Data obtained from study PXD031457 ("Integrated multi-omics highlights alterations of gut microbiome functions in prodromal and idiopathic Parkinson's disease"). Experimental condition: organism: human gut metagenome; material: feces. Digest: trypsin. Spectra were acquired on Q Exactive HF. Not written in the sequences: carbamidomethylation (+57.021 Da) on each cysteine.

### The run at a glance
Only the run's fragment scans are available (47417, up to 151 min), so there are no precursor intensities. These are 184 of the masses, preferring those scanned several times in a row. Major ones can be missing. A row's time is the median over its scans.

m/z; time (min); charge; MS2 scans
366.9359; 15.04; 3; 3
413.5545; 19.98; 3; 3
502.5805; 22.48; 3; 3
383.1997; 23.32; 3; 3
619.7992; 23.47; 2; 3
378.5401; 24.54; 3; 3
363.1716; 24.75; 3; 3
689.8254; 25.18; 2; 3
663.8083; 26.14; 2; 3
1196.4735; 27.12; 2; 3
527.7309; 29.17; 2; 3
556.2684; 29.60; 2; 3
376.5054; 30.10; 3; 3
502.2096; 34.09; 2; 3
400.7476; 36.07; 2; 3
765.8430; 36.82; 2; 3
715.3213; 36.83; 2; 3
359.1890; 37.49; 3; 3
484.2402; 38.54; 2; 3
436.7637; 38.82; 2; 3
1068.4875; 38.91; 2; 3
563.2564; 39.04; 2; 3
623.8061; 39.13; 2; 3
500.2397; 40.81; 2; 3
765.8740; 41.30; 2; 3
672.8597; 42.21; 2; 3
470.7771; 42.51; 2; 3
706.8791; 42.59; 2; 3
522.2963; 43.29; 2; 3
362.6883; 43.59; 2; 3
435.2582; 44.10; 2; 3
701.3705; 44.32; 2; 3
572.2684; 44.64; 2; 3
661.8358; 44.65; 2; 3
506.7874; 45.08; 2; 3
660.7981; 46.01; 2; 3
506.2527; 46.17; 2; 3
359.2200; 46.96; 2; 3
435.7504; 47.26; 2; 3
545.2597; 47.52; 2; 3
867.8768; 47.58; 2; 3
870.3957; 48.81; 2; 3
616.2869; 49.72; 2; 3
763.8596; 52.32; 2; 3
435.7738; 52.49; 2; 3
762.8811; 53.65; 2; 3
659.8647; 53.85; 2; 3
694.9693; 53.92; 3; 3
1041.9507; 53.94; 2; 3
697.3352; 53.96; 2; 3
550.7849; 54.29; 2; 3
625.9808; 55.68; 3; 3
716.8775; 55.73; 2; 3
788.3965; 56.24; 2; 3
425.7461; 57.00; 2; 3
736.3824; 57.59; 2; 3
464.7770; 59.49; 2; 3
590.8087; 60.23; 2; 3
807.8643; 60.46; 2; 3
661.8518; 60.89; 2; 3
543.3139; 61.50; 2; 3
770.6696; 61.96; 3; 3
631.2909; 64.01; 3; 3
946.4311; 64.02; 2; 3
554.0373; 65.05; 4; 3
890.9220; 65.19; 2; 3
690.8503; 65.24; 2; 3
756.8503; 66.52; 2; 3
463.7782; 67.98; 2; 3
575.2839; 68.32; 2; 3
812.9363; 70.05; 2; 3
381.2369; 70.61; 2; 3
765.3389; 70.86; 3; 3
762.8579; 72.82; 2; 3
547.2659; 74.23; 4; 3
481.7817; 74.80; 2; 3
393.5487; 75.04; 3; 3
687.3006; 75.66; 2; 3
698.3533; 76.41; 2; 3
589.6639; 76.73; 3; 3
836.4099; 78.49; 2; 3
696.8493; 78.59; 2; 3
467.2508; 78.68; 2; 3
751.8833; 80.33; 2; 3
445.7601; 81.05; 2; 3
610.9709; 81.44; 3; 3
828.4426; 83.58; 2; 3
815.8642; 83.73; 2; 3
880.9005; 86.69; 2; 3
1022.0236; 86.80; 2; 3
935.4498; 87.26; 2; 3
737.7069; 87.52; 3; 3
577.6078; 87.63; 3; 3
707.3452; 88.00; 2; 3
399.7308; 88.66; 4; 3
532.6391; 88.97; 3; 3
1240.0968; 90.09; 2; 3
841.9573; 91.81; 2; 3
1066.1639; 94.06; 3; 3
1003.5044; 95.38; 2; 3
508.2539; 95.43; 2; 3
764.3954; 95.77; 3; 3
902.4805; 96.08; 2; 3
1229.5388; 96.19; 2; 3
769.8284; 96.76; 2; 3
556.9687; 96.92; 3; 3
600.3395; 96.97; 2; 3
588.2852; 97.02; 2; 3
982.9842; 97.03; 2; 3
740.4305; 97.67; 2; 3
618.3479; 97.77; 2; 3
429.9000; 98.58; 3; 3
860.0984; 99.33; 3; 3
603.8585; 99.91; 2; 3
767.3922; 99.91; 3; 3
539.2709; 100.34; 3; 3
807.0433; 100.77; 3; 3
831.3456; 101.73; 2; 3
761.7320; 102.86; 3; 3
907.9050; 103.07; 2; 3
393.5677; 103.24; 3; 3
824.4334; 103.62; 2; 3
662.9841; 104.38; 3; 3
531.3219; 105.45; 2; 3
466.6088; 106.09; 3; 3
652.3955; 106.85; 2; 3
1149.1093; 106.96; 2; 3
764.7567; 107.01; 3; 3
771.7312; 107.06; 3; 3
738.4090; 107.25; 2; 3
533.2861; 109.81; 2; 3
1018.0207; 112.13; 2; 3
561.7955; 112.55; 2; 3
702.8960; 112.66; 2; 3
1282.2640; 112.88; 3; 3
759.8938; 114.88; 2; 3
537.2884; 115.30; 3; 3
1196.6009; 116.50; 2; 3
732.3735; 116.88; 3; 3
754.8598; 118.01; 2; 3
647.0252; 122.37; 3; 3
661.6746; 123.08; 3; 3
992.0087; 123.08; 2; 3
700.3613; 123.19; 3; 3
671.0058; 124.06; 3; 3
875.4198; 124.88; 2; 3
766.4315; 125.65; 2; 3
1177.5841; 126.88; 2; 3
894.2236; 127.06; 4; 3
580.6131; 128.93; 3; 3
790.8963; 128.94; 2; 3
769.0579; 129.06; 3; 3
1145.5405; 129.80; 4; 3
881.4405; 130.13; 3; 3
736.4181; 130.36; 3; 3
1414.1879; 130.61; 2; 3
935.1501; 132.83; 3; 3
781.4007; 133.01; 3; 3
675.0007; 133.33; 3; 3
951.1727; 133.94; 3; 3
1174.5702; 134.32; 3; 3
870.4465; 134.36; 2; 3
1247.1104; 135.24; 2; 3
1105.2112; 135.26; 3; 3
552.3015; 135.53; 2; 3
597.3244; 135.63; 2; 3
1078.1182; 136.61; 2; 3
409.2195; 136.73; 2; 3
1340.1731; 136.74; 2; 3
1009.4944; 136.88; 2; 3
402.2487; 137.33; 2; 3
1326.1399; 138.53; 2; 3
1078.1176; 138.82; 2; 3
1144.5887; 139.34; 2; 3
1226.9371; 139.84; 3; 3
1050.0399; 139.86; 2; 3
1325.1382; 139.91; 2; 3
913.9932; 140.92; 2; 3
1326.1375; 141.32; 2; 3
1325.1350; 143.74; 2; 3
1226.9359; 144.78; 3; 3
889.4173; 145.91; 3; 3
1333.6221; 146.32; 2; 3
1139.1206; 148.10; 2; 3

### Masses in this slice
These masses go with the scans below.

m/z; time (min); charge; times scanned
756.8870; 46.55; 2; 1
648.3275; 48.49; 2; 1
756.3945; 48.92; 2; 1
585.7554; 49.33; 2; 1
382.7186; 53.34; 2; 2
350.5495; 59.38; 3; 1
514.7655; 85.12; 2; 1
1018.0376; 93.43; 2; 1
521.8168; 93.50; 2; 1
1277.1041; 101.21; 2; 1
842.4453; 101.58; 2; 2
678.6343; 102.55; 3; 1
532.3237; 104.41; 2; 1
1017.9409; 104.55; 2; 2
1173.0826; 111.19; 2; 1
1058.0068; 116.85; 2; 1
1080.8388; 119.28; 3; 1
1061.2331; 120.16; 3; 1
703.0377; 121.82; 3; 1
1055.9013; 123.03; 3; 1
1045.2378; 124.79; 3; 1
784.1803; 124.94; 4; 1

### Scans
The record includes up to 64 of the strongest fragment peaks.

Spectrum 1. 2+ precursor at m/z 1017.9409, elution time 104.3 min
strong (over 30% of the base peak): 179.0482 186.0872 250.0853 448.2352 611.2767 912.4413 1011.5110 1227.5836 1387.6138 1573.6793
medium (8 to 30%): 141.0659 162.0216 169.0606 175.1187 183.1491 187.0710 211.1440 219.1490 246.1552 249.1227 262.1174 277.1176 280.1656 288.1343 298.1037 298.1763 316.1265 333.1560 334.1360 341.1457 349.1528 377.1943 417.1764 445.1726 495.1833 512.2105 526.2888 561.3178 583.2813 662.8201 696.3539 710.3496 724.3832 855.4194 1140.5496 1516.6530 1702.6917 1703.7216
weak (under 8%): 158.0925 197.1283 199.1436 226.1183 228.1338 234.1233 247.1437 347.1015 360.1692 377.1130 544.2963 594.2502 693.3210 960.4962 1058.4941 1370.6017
Ranking:
1) ANFQ(deam)GECSEVGMYLAMAR - 0.70
2) AN(deam)FQGECSEVGMYLAMAR - 0.25
Positional isomers that this scan does not fully resolve.
Identified fragments under the best match:
y1: 175.1187
y2: 246.1552
y3: 377.1943
y4: 448.2352
y5: 561.3178
y6: 724.3832
y7: 855.4194
y8: 912.4413
y9: 1011.5110
y10: 1140.5496
y11: 1227.5836
y12: 1387.6138
y13: 1516.6530
y14: 1573.6793
b2: 186.0872
b3: 333.1560
y3-NH3: 360.1692
y5-NH3: 544.2963
b2-NH3: 169.0606
b3-NH3: 316.1265
b4-NH3: 445.1726
a2: 158.0925
int Q(deam)G: 187.0710
int NF-CO: 234.1233
int FQ(deam)-CO: 249.1227
int NF: 262.1174
int FQ(deam): 277.1176
int GEC: 347.1015
int ECS: 377.1130
int EVGM: 417.1764

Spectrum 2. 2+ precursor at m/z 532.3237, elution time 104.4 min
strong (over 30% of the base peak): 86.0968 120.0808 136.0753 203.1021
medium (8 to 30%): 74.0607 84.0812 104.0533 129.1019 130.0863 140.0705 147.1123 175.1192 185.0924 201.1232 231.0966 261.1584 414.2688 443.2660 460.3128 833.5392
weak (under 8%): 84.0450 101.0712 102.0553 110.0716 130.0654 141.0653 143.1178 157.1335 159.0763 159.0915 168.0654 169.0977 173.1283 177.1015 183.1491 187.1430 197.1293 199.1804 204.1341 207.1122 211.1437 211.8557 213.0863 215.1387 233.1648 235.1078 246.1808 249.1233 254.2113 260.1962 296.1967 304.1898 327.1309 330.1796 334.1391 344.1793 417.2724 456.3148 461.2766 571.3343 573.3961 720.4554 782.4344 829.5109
Ranking:
1) TELFISLIK - 0.99
Identified fragments:
y1: 147.1123
y2: 260.1962
y4: 460.3128
y5: 573.3961
y6: 720.4554
y7: 833.5392
y7^2: 417.2724
b2: 231.0966
b3: 344.1793
y1-H2O: 129.1019
y1-NH3: 130.0863
b2-H2O: 213.0863
a1: 74.0607
a2: 203.1021
int IS-CO: 173.1283
int IS: 201.1232
int LF-CO: 233.1648
int LF: 261.1584
int LFIS: 461.2766
imm E-H2O: 84.0450
imm K-NH3: 84.0812
imm L/I: 86.0968
imm E: 102.0553
imm F: 120.0808

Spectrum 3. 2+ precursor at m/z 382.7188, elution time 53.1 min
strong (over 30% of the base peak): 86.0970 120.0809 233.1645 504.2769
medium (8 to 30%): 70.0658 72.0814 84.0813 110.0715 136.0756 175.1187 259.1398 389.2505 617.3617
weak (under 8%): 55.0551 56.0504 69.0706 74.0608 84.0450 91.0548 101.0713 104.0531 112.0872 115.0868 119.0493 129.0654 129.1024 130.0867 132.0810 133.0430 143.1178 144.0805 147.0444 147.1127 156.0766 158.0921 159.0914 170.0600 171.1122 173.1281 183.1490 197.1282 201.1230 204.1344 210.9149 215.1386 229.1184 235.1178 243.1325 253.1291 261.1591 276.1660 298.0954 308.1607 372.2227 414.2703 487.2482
Ranking:
1) FIDKGGK - 0.98
Identified fragments:
y1: 147.1127
y2: 204.1344
y4: 389.2505
y6: 617.3617
b2: 261.1591
b4: 504.2769
y1-H2O: 129.1024
y1-NH3: 130.0867
y4-NH3: 372.2227
a2: 233.1645
int ID-CO: 201.1230
int ID: 229.1184
imm K-NH3: 84.0813
imm L/I: 86.0970
imm F: 120.0809

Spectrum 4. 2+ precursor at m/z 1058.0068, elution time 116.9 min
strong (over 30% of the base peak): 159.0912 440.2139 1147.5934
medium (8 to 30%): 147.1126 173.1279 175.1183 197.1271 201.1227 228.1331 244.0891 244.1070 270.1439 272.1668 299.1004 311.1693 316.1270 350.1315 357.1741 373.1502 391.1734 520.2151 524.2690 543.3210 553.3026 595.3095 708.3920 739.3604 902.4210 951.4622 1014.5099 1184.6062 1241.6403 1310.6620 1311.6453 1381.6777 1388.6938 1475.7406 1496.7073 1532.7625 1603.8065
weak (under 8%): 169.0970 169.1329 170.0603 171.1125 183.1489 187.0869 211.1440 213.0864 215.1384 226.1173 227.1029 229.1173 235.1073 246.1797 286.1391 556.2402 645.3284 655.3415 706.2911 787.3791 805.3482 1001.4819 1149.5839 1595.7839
Ranking:
1) FGWEVDAYPVNEIADYVK - 0.99
Identified fragments:
y1: 147.1126
y2: 246.1797
y4: 524.2690
y5: 595.3095
y6: 708.3920
y8: 951.4622
y10: 1147.5934
y11: 1310.6620
y12: 1381.6777
y13: 1496.7073
y14: 1595.7839
b3: 391.1734
b4: 520.2151
b7: 805.3482
b2-H2O: 187.0869
int VDA: 286.1391
int PVN: 311.1693
int DAY: 350.1315
int NEI: 357.1741
int GWE: 373.1502
int PVNE: 440.2139
imm W: 159.0912

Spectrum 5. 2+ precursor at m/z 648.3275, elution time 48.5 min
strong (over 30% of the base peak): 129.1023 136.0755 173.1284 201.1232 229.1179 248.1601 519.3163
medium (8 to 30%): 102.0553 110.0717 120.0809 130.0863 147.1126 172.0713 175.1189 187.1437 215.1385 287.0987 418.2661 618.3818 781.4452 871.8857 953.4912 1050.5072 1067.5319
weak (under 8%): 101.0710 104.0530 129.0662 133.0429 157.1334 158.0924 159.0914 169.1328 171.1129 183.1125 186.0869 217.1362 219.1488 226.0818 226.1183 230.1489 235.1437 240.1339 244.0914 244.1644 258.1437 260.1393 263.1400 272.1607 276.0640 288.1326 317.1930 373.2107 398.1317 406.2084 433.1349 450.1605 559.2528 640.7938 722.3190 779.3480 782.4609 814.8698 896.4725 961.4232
Ranking:
1) VENGDYVTGITK - 0.99
Identified fragments:
y1: 147.1126
y2: 248.1601
y4: 418.2661
y5: 519.3163
y6: 618.3818
y7: 781.4452
y8: 896.4725
y9: 953.4912
y10: 1067.5319
b2: 229.1179
y1-H2O: 129.1023
y1-NH3: 130.0863
y2-H2O: 230.1489
y10-NH3: 1050.5072
a2: 201.1232
int GI: 171.1129
int NG: 172.0713
int IT-CO: 187.1437
int IT: 215.1385
int EN-H2O: 226.0818
int YV-CO: 235.1437
int VTG-H2O: 240.1339
int EN: 244.0914
int VTG: 258.1437
int YV: 263.1400
int TGI: 272.1607
int NGD: 287.0987
int TGIT: 373.2107
int NGDY: 450.1605
imm E: 102.0553
imm Y: 136.0755

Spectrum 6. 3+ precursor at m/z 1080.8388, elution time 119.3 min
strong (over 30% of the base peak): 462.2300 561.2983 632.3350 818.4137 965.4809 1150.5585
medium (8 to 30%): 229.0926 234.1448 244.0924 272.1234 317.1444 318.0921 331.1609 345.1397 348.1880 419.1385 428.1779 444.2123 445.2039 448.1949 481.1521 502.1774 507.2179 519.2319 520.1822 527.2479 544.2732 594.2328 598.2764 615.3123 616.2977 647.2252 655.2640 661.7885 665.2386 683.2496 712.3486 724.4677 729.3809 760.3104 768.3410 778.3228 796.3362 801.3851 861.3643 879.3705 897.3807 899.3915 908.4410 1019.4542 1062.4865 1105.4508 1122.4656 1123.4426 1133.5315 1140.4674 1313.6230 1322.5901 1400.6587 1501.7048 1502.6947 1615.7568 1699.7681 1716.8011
Ranking:
1) TTSDDYITNEVTAITNTSYANFWAVNNSK - 0.99
Identified fragments:
y2: 234.1448
y3: 348.1880
y4: 462.2300
y5: 561.2983
y6: 632.3350
y7: 818.4137
y8: 965.4809
y10: 1150.5585
y11: 1313.6230
y12: 1400.6587
y13: 1501.7048
y14: 1615.7568
y15: 1716.8011
b5: 520.1822
b6: 683.2496
b7: 796.3362
b8: 897.3807
b10: 1140.4674
y3-NH3: 331.1609
y4-NH3: 445.2039
y5-NH3: 544.2732
y6-NH3: 615.3123
y7-NH3: 801.3851
y10-NH3: 1133.5315
y15-NH3: 1699.7681
b3-H2O: 272.1234
b5-H2O: 502.1774
b6-H2O: 665.2386
b7-H2O: 778.3228
b8-H2O: 879.3705
b10-H2O: 1122.4656
b10-NH3: 1123.4426
a7: 768.3410
int NN: 229.0926
int NE: 244.0924
int TNT: 317.1444
int SDD: 318.0921
int TNE: 345.1397
int TSDD: 419.1385
int NFW: 448.1949
int SDDY: 481.1521
int ANFW: 519.2319

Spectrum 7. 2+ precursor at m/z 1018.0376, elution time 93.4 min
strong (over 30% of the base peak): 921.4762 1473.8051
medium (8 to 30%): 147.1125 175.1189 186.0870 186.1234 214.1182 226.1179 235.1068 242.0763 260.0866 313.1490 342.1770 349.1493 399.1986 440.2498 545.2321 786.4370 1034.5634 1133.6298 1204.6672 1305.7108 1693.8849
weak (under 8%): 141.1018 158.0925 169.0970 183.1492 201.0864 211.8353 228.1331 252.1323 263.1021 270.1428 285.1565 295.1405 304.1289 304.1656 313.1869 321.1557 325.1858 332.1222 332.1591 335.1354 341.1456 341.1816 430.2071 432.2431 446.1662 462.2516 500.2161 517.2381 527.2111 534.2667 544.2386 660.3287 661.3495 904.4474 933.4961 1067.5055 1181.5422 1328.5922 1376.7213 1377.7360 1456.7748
Ranking:
1) NVQGYPATAVLPYSQALSR - 0.99
Identified fragments:
y1: 175.1189
y8: 921.4762
y9: 1034.5634
y10: 1133.6298
y11: 1204.6672
y12: 1305.7108
y14: 1473.8051
y16: 1693.8849
b2: 214.1182
b3: 342.1770
b4: 399.1986
y1-NH3: 158.0925
y8-NH3: 904.4474
y14-NH3: 1456.7748
b5-NH3: 545.2321
a2: 186.1234
int PA-CO: 141.1018
int PA: 169.0970
int QG: 186.0870
int VQ: 228.1331
int PAT-H2O: 252.1323
int PAT: 270.1428
int VQG: 285.1565
int QAL: 313.1869
int YPA: 332.1591
int PATA: 341.1816
int QGY: 349.1493
int PATAV: 440.2498

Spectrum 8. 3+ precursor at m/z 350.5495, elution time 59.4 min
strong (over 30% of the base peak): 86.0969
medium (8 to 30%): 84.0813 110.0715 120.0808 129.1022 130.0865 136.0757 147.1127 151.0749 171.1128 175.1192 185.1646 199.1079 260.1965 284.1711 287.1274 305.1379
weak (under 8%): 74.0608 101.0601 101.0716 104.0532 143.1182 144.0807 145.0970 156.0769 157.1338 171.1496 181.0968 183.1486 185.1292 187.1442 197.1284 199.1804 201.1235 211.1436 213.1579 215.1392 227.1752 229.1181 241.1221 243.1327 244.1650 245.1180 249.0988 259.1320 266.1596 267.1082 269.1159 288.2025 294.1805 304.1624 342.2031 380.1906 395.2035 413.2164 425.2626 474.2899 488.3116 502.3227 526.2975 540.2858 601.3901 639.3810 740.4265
Ranking:
1) VLPTILEHK - 0.98
Identified fragments:
y1: 147.1127
y1^2: 74.0608
y2: 284.1711
y3: 413.2164
y4: 526.2975
y5: 639.3810
y6: 740.4265
b2: 213.1579
y1-H2O: 129.1022
y1-NH3: 130.0865
y2-H2O: 266.1596
y3-H2O: 395.2035
a2: 185.1646
int PT-CO: 171.1128
int PT-H2O: 181.0968
int LP-CO: 183.1486
int TI-CO: 187.1442
int TI-H2O: 197.1284
int PT: 199.1079
int IL-CO: 199.1804
int LP: 211.1436
int TI: 215.1392
int IL: 227.1752
int LE: 243.1327
int EH-H2O: 249.0988
int EH: 267.1082
int LEH: 380.1906
imm K-NH3: 84.0813
imm L/I: 86.0969
imm H: 110.0715

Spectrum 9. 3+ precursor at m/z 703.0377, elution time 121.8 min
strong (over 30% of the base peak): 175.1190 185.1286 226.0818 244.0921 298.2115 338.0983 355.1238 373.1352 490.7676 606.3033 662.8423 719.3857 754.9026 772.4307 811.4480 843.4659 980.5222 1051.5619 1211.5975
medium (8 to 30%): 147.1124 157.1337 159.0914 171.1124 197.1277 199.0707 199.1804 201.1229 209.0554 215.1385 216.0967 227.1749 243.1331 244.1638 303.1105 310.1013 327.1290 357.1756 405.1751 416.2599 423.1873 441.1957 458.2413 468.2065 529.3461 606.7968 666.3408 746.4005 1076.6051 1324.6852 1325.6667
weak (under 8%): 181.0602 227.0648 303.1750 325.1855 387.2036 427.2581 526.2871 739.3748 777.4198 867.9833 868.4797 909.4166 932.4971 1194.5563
Ranking:
1) ENELLALLCAHANEILQR - 0.99
Identified fragments:
y1: 175.1190
y2: 303.1750
y3: 416.2599
y4: 529.3461
y6: 772.4307
y7: 843.4659
y8: 980.5222
y8^2: 490.7676
y9: 1051.5619
y9^2: 526.2871
y10: 1211.5975
y10^2: 606.3033
y11: 1324.6852
y11^2: 662.8423
y12^2: 719.3857
y13^2: 754.9026
y14^2: 811.4480
y15^2: 867.9833
y16^2: 932.4971
b2: 244.0921
b3: 373.1352
y10-NH3: 1194.5563
y13-NH3^2: 746.4005
b2-H2O: 226.0818
b2-NH3: 227.0648
b3-H2O: 355.1238
b4-H2O: 468.2065
a2: 216.0967
int LA-CO: 157.1337
int LA: 185.1286
int LL-CO: 199.1804
int EL-CO: 215.1385
int LL: 227.1749
int EL: 243.1331
int LLA: 298.2115
int NEL: 357.1756
int LLC: 387.2036
int ELLA: 427.2581
int ALLC: 458.2413
y15^2 iso1: 868.4797

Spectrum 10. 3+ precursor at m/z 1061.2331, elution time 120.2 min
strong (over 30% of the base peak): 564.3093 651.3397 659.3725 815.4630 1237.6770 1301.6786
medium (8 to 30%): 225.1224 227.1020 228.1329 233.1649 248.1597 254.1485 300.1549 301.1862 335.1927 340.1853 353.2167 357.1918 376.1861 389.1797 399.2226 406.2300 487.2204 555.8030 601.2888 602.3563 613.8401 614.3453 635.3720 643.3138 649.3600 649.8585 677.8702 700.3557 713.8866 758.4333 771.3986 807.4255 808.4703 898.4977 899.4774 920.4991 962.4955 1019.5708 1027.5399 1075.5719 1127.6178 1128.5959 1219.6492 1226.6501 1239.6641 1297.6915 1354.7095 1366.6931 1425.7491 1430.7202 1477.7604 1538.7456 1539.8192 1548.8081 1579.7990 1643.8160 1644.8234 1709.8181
Ranking:
1) ELGVKPLATW(diox)VAGALGGVEPEIM(ox)GVGPVASTK - 0.80
Identified fragments:
y2: 248.1597
y3: 335.1927
y4: 406.2300
y6: 602.3563
y7: 659.3725
y8: 758.4333
y9: 815.4630
y10: 962.4955
y11: 1075.5719
y13: 1301.6786
y13^2: 651.3397
y14: 1430.7202
y17: 1643.8160
b3: 300.1549
b4: 399.2226
b10: 1127.6178
b10^2: 564.3093
b11^2: 613.8401
b12: 1297.6915
b12^2: 649.3600
b13: 1354.7095
b13^2: 677.8702
b14: 1425.7491
y10-CH4SO: 898.4977
y13-CH4SO: 1237.6770
b2-H2O: 225.1224
b10-NH3^2: 555.8030
int EP: 227.1020
int VAG: 228.1329
int VGP: 254.1485
int PEI: 340.1853
int VGPV: 353.2167
int W(diox)VA: 389.1797
int PEIM(ox): 487.2204
int PEIM(ox)GV: 643.3138
b11^2 iso1: 614.3453
b12^2 iso1: 649.8585
y17 iso1: 1644.8234

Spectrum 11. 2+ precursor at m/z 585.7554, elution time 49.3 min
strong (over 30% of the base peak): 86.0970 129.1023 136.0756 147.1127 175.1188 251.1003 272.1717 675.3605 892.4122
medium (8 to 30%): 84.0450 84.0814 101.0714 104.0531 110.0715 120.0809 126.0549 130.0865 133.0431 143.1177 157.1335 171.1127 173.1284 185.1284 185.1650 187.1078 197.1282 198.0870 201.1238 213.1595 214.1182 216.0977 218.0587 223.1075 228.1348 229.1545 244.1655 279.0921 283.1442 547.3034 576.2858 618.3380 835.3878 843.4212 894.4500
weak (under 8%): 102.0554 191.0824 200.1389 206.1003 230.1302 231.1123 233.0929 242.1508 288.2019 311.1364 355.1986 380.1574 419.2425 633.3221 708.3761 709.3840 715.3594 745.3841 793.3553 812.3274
Ranking:
1) DYGCGAQMLR - 0.99
Identified fragments:
y1: 175.1188
y2: 288.2019
y3: 419.2425
y4: 547.3034
y5: 618.3380
y6: 675.3605
y7: 835.3878
y8: 892.4122
a2: 251.1003
int GC: 218.0587
imm Q-NH3: 84.0450
imm L/I: 86.0970
imm Q: 101.0714
imm M: 104.0531
imm C(cam): 133.0431
imm Y: 136.0756

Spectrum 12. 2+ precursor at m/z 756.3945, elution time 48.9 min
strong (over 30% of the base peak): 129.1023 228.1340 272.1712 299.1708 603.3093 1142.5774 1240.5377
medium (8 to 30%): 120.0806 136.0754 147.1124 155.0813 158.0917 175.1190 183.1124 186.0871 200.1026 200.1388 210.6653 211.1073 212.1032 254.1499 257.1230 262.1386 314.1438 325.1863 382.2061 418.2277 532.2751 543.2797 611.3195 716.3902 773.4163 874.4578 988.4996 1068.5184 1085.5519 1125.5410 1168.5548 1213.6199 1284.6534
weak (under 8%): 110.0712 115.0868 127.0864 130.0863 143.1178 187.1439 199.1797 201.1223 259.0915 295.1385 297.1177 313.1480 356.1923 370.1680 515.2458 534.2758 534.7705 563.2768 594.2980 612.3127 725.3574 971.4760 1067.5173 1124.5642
Ranking:
1) LNAAGPNTGLANGVDK - 0.99
Identified fragments:
y1: 147.1124
y2: 262.1386
y4: 418.2277
y5: 532.2751
y6: 603.3093
y7: 716.3902
y8: 773.4163
y9: 874.4578
y10: 988.4996
y11: 1085.5519
y11^2: 543.2797
y12: 1142.5774
y13: 1213.6199
y14: 1284.6534
b2: 228.1340
b3: 299.1708
y1-H2O: 129.1023
y1-NH3: 130.0863
y5-NH3: 515.2458
y10-NH3: 971.4760
y11-NH3: 1068.5184
y11-H2O^2: 534.2758
y11-NH3^2: 534.7705
y12-H2O: 1124.5642
y12-NH3: 1125.5410
y12-NH3^2: 563.2768
b2-NH3: 211.1073
a2: 200.1388
int GP-CO: 127.0864
int GP: 155.0813
int NA-CO: 158.0917
int NA: 186.0871
int AAG: 200.1026
int PN: 212.1032
int NAA: 257.1230
int PNT-H2O: 295.1385
int PNT: 313.1480
int NAAG: 314.1438
int GLAN: 356.1923
int GPNT: 370.1680

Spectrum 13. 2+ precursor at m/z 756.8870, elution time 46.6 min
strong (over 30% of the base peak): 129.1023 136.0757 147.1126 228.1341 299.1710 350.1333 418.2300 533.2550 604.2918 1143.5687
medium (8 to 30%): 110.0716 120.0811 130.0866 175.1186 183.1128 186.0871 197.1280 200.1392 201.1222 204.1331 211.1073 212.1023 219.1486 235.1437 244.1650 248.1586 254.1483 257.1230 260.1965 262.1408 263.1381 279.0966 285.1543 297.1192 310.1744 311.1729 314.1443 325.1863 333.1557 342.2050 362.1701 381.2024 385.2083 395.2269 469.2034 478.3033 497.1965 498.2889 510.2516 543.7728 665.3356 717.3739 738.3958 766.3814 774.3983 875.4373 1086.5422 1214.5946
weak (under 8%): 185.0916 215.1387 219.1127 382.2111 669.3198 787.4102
Compared with scan 12, this peptide measures about 0.98 Da heavier. The peaks in common include that scan's b2, b3, y1, y2 and y4. Shifted by that mass: that scan's y5 to 533.2550, y6 to 604.2918, y7 to 717.3739, y8 to 774.3983, y9 to 875.4373.
Ranking:
1) LNAAGPNTGLAN(deam)GVDK - 0.99
Identified fragments:
y1: 147.1126
y2: 262.1408
y4: 418.2300
y5: 533.2550
y6: 604.2918
y7: 717.3739
y8: 774.3983
y9: 875.4373
y11: 1086.5422
y11^2: 543.7728
y12: 1143.5687
y13: 1214.5946
b2: 228.1341
b3: 299.1710
y1-H2O: 129.1023
y1-NH3: 130.0866
b2-NH3: 211.1073
a2: 200.1392
int NA: 186.0871
int PN: 212.1023
int NAA: 257.1230
int NAAG: 314.1443

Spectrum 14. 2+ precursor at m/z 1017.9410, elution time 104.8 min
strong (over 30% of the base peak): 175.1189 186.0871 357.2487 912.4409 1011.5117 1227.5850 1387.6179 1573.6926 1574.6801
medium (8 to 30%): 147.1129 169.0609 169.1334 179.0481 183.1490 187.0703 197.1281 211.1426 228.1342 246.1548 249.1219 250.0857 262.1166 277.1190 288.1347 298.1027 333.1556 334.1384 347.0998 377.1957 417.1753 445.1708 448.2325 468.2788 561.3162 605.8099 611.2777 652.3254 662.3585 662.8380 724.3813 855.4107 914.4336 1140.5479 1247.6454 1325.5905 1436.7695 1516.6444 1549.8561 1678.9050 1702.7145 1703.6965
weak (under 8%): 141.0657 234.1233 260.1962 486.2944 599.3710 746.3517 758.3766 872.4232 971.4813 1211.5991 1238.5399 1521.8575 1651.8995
Ranking:
1) ANFQ(deam)GECSEVGMYLAMAR - 0.95
Identified fragments:
y1: 175.1189
y2: 246.1548
y3: 377.1957
y4: 448.2325
y5: 561.3162
y6: 724.3813
y7: 855.4107
y8: 912.4409
y9: 1011.5117
y10: 1140.5479
y11: 1227.5850
y12: 1387.6179
y13: 1516.6444
y14: 1573.6926
y15: 1702.7145
b2: 186.0871
b3: 333.1556
b2-NH3: 169.0609
b4-NH3: 445.1708
int Q(deam)G: 187.0703
int NF-CO: 234.1233
int FQ(deam)-CO: 249.1219
int NF: 262.1166
int FQ(deam): 277.1190
int VGM: 288.1347
int FQ(deam)G: 334.1384
int GEC: 347.0998

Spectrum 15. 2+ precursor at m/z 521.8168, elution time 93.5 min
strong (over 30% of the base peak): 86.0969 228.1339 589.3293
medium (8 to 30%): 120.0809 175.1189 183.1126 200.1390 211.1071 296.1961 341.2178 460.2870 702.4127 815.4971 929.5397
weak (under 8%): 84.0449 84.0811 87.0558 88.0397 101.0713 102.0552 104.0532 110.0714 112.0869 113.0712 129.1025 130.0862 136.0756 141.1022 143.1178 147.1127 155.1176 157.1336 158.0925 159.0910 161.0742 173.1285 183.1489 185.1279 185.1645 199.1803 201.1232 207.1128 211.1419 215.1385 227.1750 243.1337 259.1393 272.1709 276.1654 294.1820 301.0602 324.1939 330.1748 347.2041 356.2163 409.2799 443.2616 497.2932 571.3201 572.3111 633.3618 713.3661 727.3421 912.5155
Ranking:
1) INLIELATR - 0.99
Identified fragments:
y1: 175.1189
y2: 276.1654
y3: 347.2041
y4: 460.2870
y5: 589.3293
y6: 702.4127
y7: 815.4971
y8: 929.5397
b2: 228.1339
b3: 341.2178
y1-NH3: 158.0925
y2-NH3: 259.1393
y3-NH3: 330.1748
y4-NH3: 443.2616
y5-H2O: 571.3201
y8-NH3: 912.5155
b2-NH3: 211.1071
b3-NH3: 324.1939
a2: 200.1390
int LA-CO: 157.1336
int LA: 185.1279
int LI-CO: 199.1803
int IE-CO: 215.1385
int LI: 227.1750
int IE: 243.1337
int LIE: 356.2163
imm E-H2O: 84.0449
imm L/I: 86.0969
imm N: 87.0558
imm E: 102.0552
imm R-NH3: 112.0869

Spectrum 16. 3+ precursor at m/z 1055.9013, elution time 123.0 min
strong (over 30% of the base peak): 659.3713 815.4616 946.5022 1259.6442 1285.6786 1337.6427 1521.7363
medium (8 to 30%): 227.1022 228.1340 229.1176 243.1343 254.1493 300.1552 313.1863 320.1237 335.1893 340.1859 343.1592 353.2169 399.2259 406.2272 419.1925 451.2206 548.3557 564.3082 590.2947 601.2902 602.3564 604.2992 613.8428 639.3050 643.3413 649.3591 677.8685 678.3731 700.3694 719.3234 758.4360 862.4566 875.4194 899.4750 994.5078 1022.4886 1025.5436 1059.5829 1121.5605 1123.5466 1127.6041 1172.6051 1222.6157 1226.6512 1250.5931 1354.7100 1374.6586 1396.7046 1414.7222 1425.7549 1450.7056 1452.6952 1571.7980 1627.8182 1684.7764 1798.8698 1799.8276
Ranking:
1) ELGVKPLATW(diox)VAGALGGVEPEIMGVGPVASTK - 0.80
Identified fragments:
y3: 335.1893
y4: 406.2272
y6: 602.3564
y7: 659.3713
y8: 758.4360
y9: 815.4616
y10: 946.5022
y11: 1059.5829
y13: 1285.6786
y13^2: 643.3413
y14: 1414.7222
y17: 1627.8182
b2: 243.1343
b3: 300.1552
b4: 399.2259
b10: 1127.6041
b10^2: 564.3082
b11^2: 613.8428
b12^2: 649.3591
b13^2: 677.8685
b14: 1425.7549
y14-H2O: 1396.7046
y18-NH3^2: 862.4566
int EP: 227.1022
int VAG: 228.1340
int VE: 229.1176
int VGP: 254.1493
int AGAL: 313.1863
int TW(diox): 320.1237
int PEI: 340.1859
int GGVE: 343.1592
int VGPV: 353.2169
int TW(diox)V: 419.1925
int PLATW(diox)V: 700.3694
b13^2 iso1: 678.3731

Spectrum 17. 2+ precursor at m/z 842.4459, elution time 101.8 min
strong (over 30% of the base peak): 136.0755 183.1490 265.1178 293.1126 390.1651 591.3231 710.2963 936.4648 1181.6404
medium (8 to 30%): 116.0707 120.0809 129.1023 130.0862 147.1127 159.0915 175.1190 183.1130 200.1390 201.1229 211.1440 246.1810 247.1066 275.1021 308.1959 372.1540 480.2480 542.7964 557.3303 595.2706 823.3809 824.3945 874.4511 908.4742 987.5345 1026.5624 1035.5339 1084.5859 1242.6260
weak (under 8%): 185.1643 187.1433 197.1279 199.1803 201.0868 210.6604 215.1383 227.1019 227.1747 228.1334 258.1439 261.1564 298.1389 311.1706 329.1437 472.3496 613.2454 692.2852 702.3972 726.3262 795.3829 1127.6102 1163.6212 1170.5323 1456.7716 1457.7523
Ranking:
1) EYPIPPIGDDDILVK - 0.99
Identified fragments:
y1: 147.1127
y2: 246.1810
y4: 472.3496
y6: 702.3972
y8: 874.4511
y9: 987.5345
y10: 1084.5859
y10^2: 542.7964
y11: 1181.6404
y11^2: 591.3231
b2: 293.1126
b3: 390.1651
y1-H2O: 129.1023
y1-NH3: 130.0862
y11-H2O: 1163.6212
b2-H2O: 275.1021
b3-H2O: 372.1540
a2: 265.1178
int PI-CO: 183.1490
int IL-CO: 199.1803
int PI: 211.1440
int IL: 227.1747
int PIP: 308.1959
int PPIGD: 480.2480
int PPIGDD: 595.2706
int PIGDDD: 613.2454
imm Y: 136.0755

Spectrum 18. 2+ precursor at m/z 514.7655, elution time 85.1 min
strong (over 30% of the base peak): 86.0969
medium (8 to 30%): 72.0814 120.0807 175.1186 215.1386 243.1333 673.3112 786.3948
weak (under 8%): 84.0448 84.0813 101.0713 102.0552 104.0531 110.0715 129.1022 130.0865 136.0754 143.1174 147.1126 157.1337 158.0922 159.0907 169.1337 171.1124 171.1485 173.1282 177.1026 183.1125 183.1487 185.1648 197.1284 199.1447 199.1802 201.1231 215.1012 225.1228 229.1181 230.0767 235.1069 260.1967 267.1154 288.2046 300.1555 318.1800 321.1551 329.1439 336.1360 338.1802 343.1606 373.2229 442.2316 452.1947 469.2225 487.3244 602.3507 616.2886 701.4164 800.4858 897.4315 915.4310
Ranking:
1) IELGFMYR - 0.99
Identified fragments:
y1: 175.1186
y2: 338.1802
y3: 469.2225
y4: 616.2886
y5: 673.3112
y6: 786.3948
y7: 915.4310
b2: 243.1333
y1-NH3: 158.0922
y2-NH3: 321.1551
y3-NH3: 452.1947
y7-H2O: 897.4315
b2-H2O: 225.1228
a2: 215.1386
int LG-CO: 143.1174
int LG: 171.1124
int ELG: 300.1555
int LGF: 318.1800
int GFM: 336.1360
imm E-H2O: 84.0448
imm L/I: 86.0969
imm E: 102.0552
imm M: 104.0531
imm F: 120.0807
imm Y: 136.0754

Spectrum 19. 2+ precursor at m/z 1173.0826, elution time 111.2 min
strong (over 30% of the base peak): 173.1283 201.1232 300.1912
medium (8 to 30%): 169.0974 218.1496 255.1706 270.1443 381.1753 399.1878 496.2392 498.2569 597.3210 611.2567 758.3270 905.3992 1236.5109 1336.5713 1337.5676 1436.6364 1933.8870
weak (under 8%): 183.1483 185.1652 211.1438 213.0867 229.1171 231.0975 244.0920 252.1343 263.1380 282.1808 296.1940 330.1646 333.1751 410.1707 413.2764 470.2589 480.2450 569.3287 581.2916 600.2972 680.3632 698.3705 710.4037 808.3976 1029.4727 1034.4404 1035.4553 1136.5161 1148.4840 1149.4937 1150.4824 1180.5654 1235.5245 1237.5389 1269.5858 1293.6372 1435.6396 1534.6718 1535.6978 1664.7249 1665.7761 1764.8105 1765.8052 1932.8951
Ranking:
1) TVVLPATEVVTSNEFFDYDAK - 0.99
Identified fragments:
y2: 218.1496
y3: 333.1751
y4: 496.2392
y5: 611.2567
y6: 758.3270
y7: 905.3992
y8: 1034.4404
y9: 1148.4840
y10: 1235.5245
y11: 1336.5713
y12: 1435.6396
y15: 1764.8105
y17: 1932.8951
b2: 201.1232
b3: 300.1912
b4: 413.2764
b3-H2O: 282.1808
a2: 173.1283
int PA: 169.0974
int LP-CO: 183.1483
int LP: 211.1438
int TE-H2O: 213.0867
int EV: 229.1171
int TE: 231.0975
int NE: 244.0920
int PAT-H2O: 252.1343
int PAT: 270.1443
int TEV: 330.1646
int PATE: 399.1878
int FFD: 410.1707
int PATEV: 498.2569
int PATEVV: 597.3210
y9 iso1: 1149.4937
y11 iso1: 1337.5676
y15 iso1: 1765.8052

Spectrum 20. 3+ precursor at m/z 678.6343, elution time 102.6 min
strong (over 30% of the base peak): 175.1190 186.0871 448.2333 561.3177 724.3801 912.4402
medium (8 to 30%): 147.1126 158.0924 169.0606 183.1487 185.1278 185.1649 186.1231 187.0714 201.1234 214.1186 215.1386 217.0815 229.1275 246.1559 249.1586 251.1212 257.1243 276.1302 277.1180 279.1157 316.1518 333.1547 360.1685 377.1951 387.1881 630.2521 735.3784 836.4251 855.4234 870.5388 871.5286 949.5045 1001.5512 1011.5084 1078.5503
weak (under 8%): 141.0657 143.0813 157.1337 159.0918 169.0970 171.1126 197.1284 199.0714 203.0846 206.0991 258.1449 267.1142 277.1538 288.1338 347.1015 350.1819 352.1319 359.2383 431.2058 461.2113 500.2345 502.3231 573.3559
Relative to scan 14, this peptide measures about 0.99 Da lighter. Shared peaks include that scan's y2, y3, y4, y5, y6, y7, y8 and y9.
Ranking:
1) ANFQGECSEVGMYLAMAR - 0.99
Identified fragments:
y1: 175.1190
y2: 246.1559
y3: 377.1951
y4: 448.2333
y5: 561.3177
y6: 724.3801
y7: 855.4234
y8: 912.4402
y9: 1011.5084
b2: 186.0871
b3: 333.1547
b4: 461.2113
y2-NH3: 229.1275
y3-NH3: 360.1685
y4-NH3: 431.2058
b2-NH3: 169.0606
b6-NH3: 630.2521
a2: 158.0924
int LA-CO: 157.1337
int LA: 185.1278
int GE: 187.0714
int SE-H2O: 199.0714
int AM: 203.0846
int SE: 217.0815
int YL-CO: 249.1586
int YL: 277.1538
int SEV: 316.1518
int GEC: 347.1015
int GMY: 352.1319

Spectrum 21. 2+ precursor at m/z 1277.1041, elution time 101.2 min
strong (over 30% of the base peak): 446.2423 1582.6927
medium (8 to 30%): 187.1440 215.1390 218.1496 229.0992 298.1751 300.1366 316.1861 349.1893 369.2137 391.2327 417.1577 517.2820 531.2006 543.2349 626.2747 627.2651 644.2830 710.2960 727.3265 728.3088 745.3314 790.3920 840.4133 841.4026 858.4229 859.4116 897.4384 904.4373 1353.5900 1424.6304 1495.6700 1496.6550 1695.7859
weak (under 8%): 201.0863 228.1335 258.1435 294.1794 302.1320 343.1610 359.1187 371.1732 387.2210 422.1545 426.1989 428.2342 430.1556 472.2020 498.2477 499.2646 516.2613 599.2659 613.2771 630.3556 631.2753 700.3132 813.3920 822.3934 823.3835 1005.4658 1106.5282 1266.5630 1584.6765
Ranking:
1) TLTAEDNIISAASCTTNCLAPMAK - 0.99
Identified fragments:
y2: 218.1496
y3: 349.1893
y4: 446.2423
y5: 517.2820
y6: 630.3556
y7: 790.3920
y8: 904.4373
y10: 1106.5282
y11: 1266.5630
y12: 1353.5900
y13: 1424.6304
y14: 1495.6700
y15: 1582.6927
y16: 1695.7859
b2: 215.1390
b3: 316.1861
b4: 387.2210
b5: 516.2613
b7: 745.3314
b8: 858.4229
y4-H2O: 428.2342
b3-H2O: 298.1751
b4-H2O: 369.2137
b5-H2O: 498.2477
b6-H2O: 613.2771
b7-H2O: 727.3265
b7-NH3: 728.3088
b8-H2O: 840.4133
b8-NH3: 841.4026
a2: 187.1440
int AE: 201.0863
int NI: 228.1335
int PM: 229.0992
int APM: 300.1366
int TAE: 302.1320
int DNI: 343.1610
int EDN: 359.1187
int APMA: 371.1732
int TAED: 417.1577
int AEDN: 430.1556
int EDNI: 472.2020

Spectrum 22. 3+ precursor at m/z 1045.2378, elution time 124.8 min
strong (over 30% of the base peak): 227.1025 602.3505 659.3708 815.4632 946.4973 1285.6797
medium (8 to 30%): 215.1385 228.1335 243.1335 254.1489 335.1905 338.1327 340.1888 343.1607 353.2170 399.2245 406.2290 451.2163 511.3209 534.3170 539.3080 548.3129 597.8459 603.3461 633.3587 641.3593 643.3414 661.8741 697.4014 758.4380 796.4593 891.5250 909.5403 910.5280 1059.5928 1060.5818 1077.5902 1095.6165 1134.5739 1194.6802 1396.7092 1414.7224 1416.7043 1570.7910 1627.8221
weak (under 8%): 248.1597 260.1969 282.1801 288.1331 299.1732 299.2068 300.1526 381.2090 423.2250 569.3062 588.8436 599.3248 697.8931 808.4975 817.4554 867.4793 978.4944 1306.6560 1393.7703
Ranking:
1) ELGVKPLATWVAGALGGVEPEIMGVGPVASTK - 0.99
Identified fragments:
y2: 248.1597
y3: 335.1905
y4: 406.2290
y6: 602.3505
y7: 659.3708
y8: 758.4380
y9: 815.4632
y10: 946.4973
y11: 1059.5928
y13: 1285.6797
y13^2: 643.3414
y14: 1414.7224
y16: 1570.7910
y17: 1627.8221
b2: 243.1335
b3: 300.1526
b4: 399.2245
b8: 808.4975
b9: 909.5403
b10: 1095.6165
b10^2: 548.3129
b11: 1194.6802
b11^2: 597.8459
b12^2: 633.3587
b13^2: 661.8741
b14: 1393.7703
b14^2: 697.4014
y7-H2O: 641.3593
y14-H2O: 1396.7092
b4-H2O: 381.2090
b9-H2O: 891.5250
b10-H2O: 1077.5902
b10-H2O^2: 539.3080
b11-H2O^2: 588.8436
a2: 215.1385
int EP: 227.1025
int VAG: 228.1335
int VGP: 254.1489
int PLA: 282.1801
int TW: 288.1331
int VAGA: 299.1732
int GGVE: 343.1607
int VGPV: 353.2170
int PLATW: 569.3062

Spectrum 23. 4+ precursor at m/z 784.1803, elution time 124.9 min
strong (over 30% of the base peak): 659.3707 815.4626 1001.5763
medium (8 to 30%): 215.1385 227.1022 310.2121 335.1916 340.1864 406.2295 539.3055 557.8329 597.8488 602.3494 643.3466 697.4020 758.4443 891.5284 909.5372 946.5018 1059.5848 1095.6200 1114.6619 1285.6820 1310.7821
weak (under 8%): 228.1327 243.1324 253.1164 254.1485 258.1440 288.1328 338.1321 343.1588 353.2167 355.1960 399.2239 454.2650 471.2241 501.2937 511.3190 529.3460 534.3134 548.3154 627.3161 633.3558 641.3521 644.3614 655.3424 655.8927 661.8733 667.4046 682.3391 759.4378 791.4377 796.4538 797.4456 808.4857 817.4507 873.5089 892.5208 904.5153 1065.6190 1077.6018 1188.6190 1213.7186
The same neutral mass as scan 22, in a different charge state and at about the same time. The peaks in common include that scan's y6, y7, y8, y9, y10, y11, y13 and y13^2.
Ranking:
1) ELGVKPLATWVAGALGGVEPEIMGVGPVASTK - 0.99
Identified fragments:
y3: 335.1916
y4: 406.2295
y6: 602.3494
y7: 659.3707
y8: 758.4443
y9: 815.4626
y10: 946.5018
y11: 1059.5848
y12: 1188.6190
y13: 1285.6820
y13^2: 643.3466
b2: 243.1324
b4: 399.2239
b8: 808.4857
b9: 909.5372
b10: 1095.6200
b10^2: 548.3154
b11^2: 597.8488
b12^2: 633.3558
b13^2: 661.8733
b14^2: 697.4020
y7-H2O: 641.3521
y9-H2O: 797.4456
b9-H2O: 891.5284
b9-NH3: 892.5208
b10-H2O: 1077.6018
b10-H2O^2: 539.3055
a2: 215.1385
int EP: 227.1022
int VAG: 228.1327
int VGP: 254.1485
int VAS: 258.1440
int TW: 288.1328
int PEI: 340.1864
int GGVE: 343.1588
int VGPV: 353.2167
int PVAS: 355.1960
int PEIM: 471.2241
int PEIMGV: 627.3161

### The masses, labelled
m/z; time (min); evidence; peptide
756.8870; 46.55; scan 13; LNAAGPNTGLAN(deam)GVDK
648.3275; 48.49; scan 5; VENGDYVTGITK
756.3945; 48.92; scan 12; LNAAGPNTGLANGVDK
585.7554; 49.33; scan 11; DYGCGAQMLR
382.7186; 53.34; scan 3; FIDKGGK
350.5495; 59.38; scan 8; VLPTILEHK
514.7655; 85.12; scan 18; IELGFMYR
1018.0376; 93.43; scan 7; NVQGYPATAVLPYSQALSR
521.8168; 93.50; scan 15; INLIELATR
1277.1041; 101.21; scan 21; TLTAEDNIISAASCTTNCLAPMAK
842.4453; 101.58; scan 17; EYPIPPIGDDDILVK
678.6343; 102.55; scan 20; ANFQGECSEVGMYLAMAR
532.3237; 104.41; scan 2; TELFISLIK
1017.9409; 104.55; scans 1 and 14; ANFQ(deam)GECSEVGMYLAMAR
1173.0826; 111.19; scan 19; TVVLPATEVVTSNEFFDYDAK
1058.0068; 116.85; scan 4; FGWEVDAYPVNEIADYVK
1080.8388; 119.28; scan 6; TTSDDYITNEVTAITNTSYANFWAVNNSK
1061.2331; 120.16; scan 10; ELGVKPLATW(diox)VAGALGGVEPEIM(ox)GVGPVASTK (uncertain)
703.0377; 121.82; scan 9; ENELLALLCAHANEILQR
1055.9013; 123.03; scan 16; ELGVKPLATW(diox)VAGALGGVEPEIMGVGPVASTK (uncertain)
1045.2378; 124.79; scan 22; ELGVKPLATWVAGALGGVEPEIMGVGPVASTK
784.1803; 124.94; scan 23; ELGVKPLATWVAGALGGVEPEIMGVGPVASTK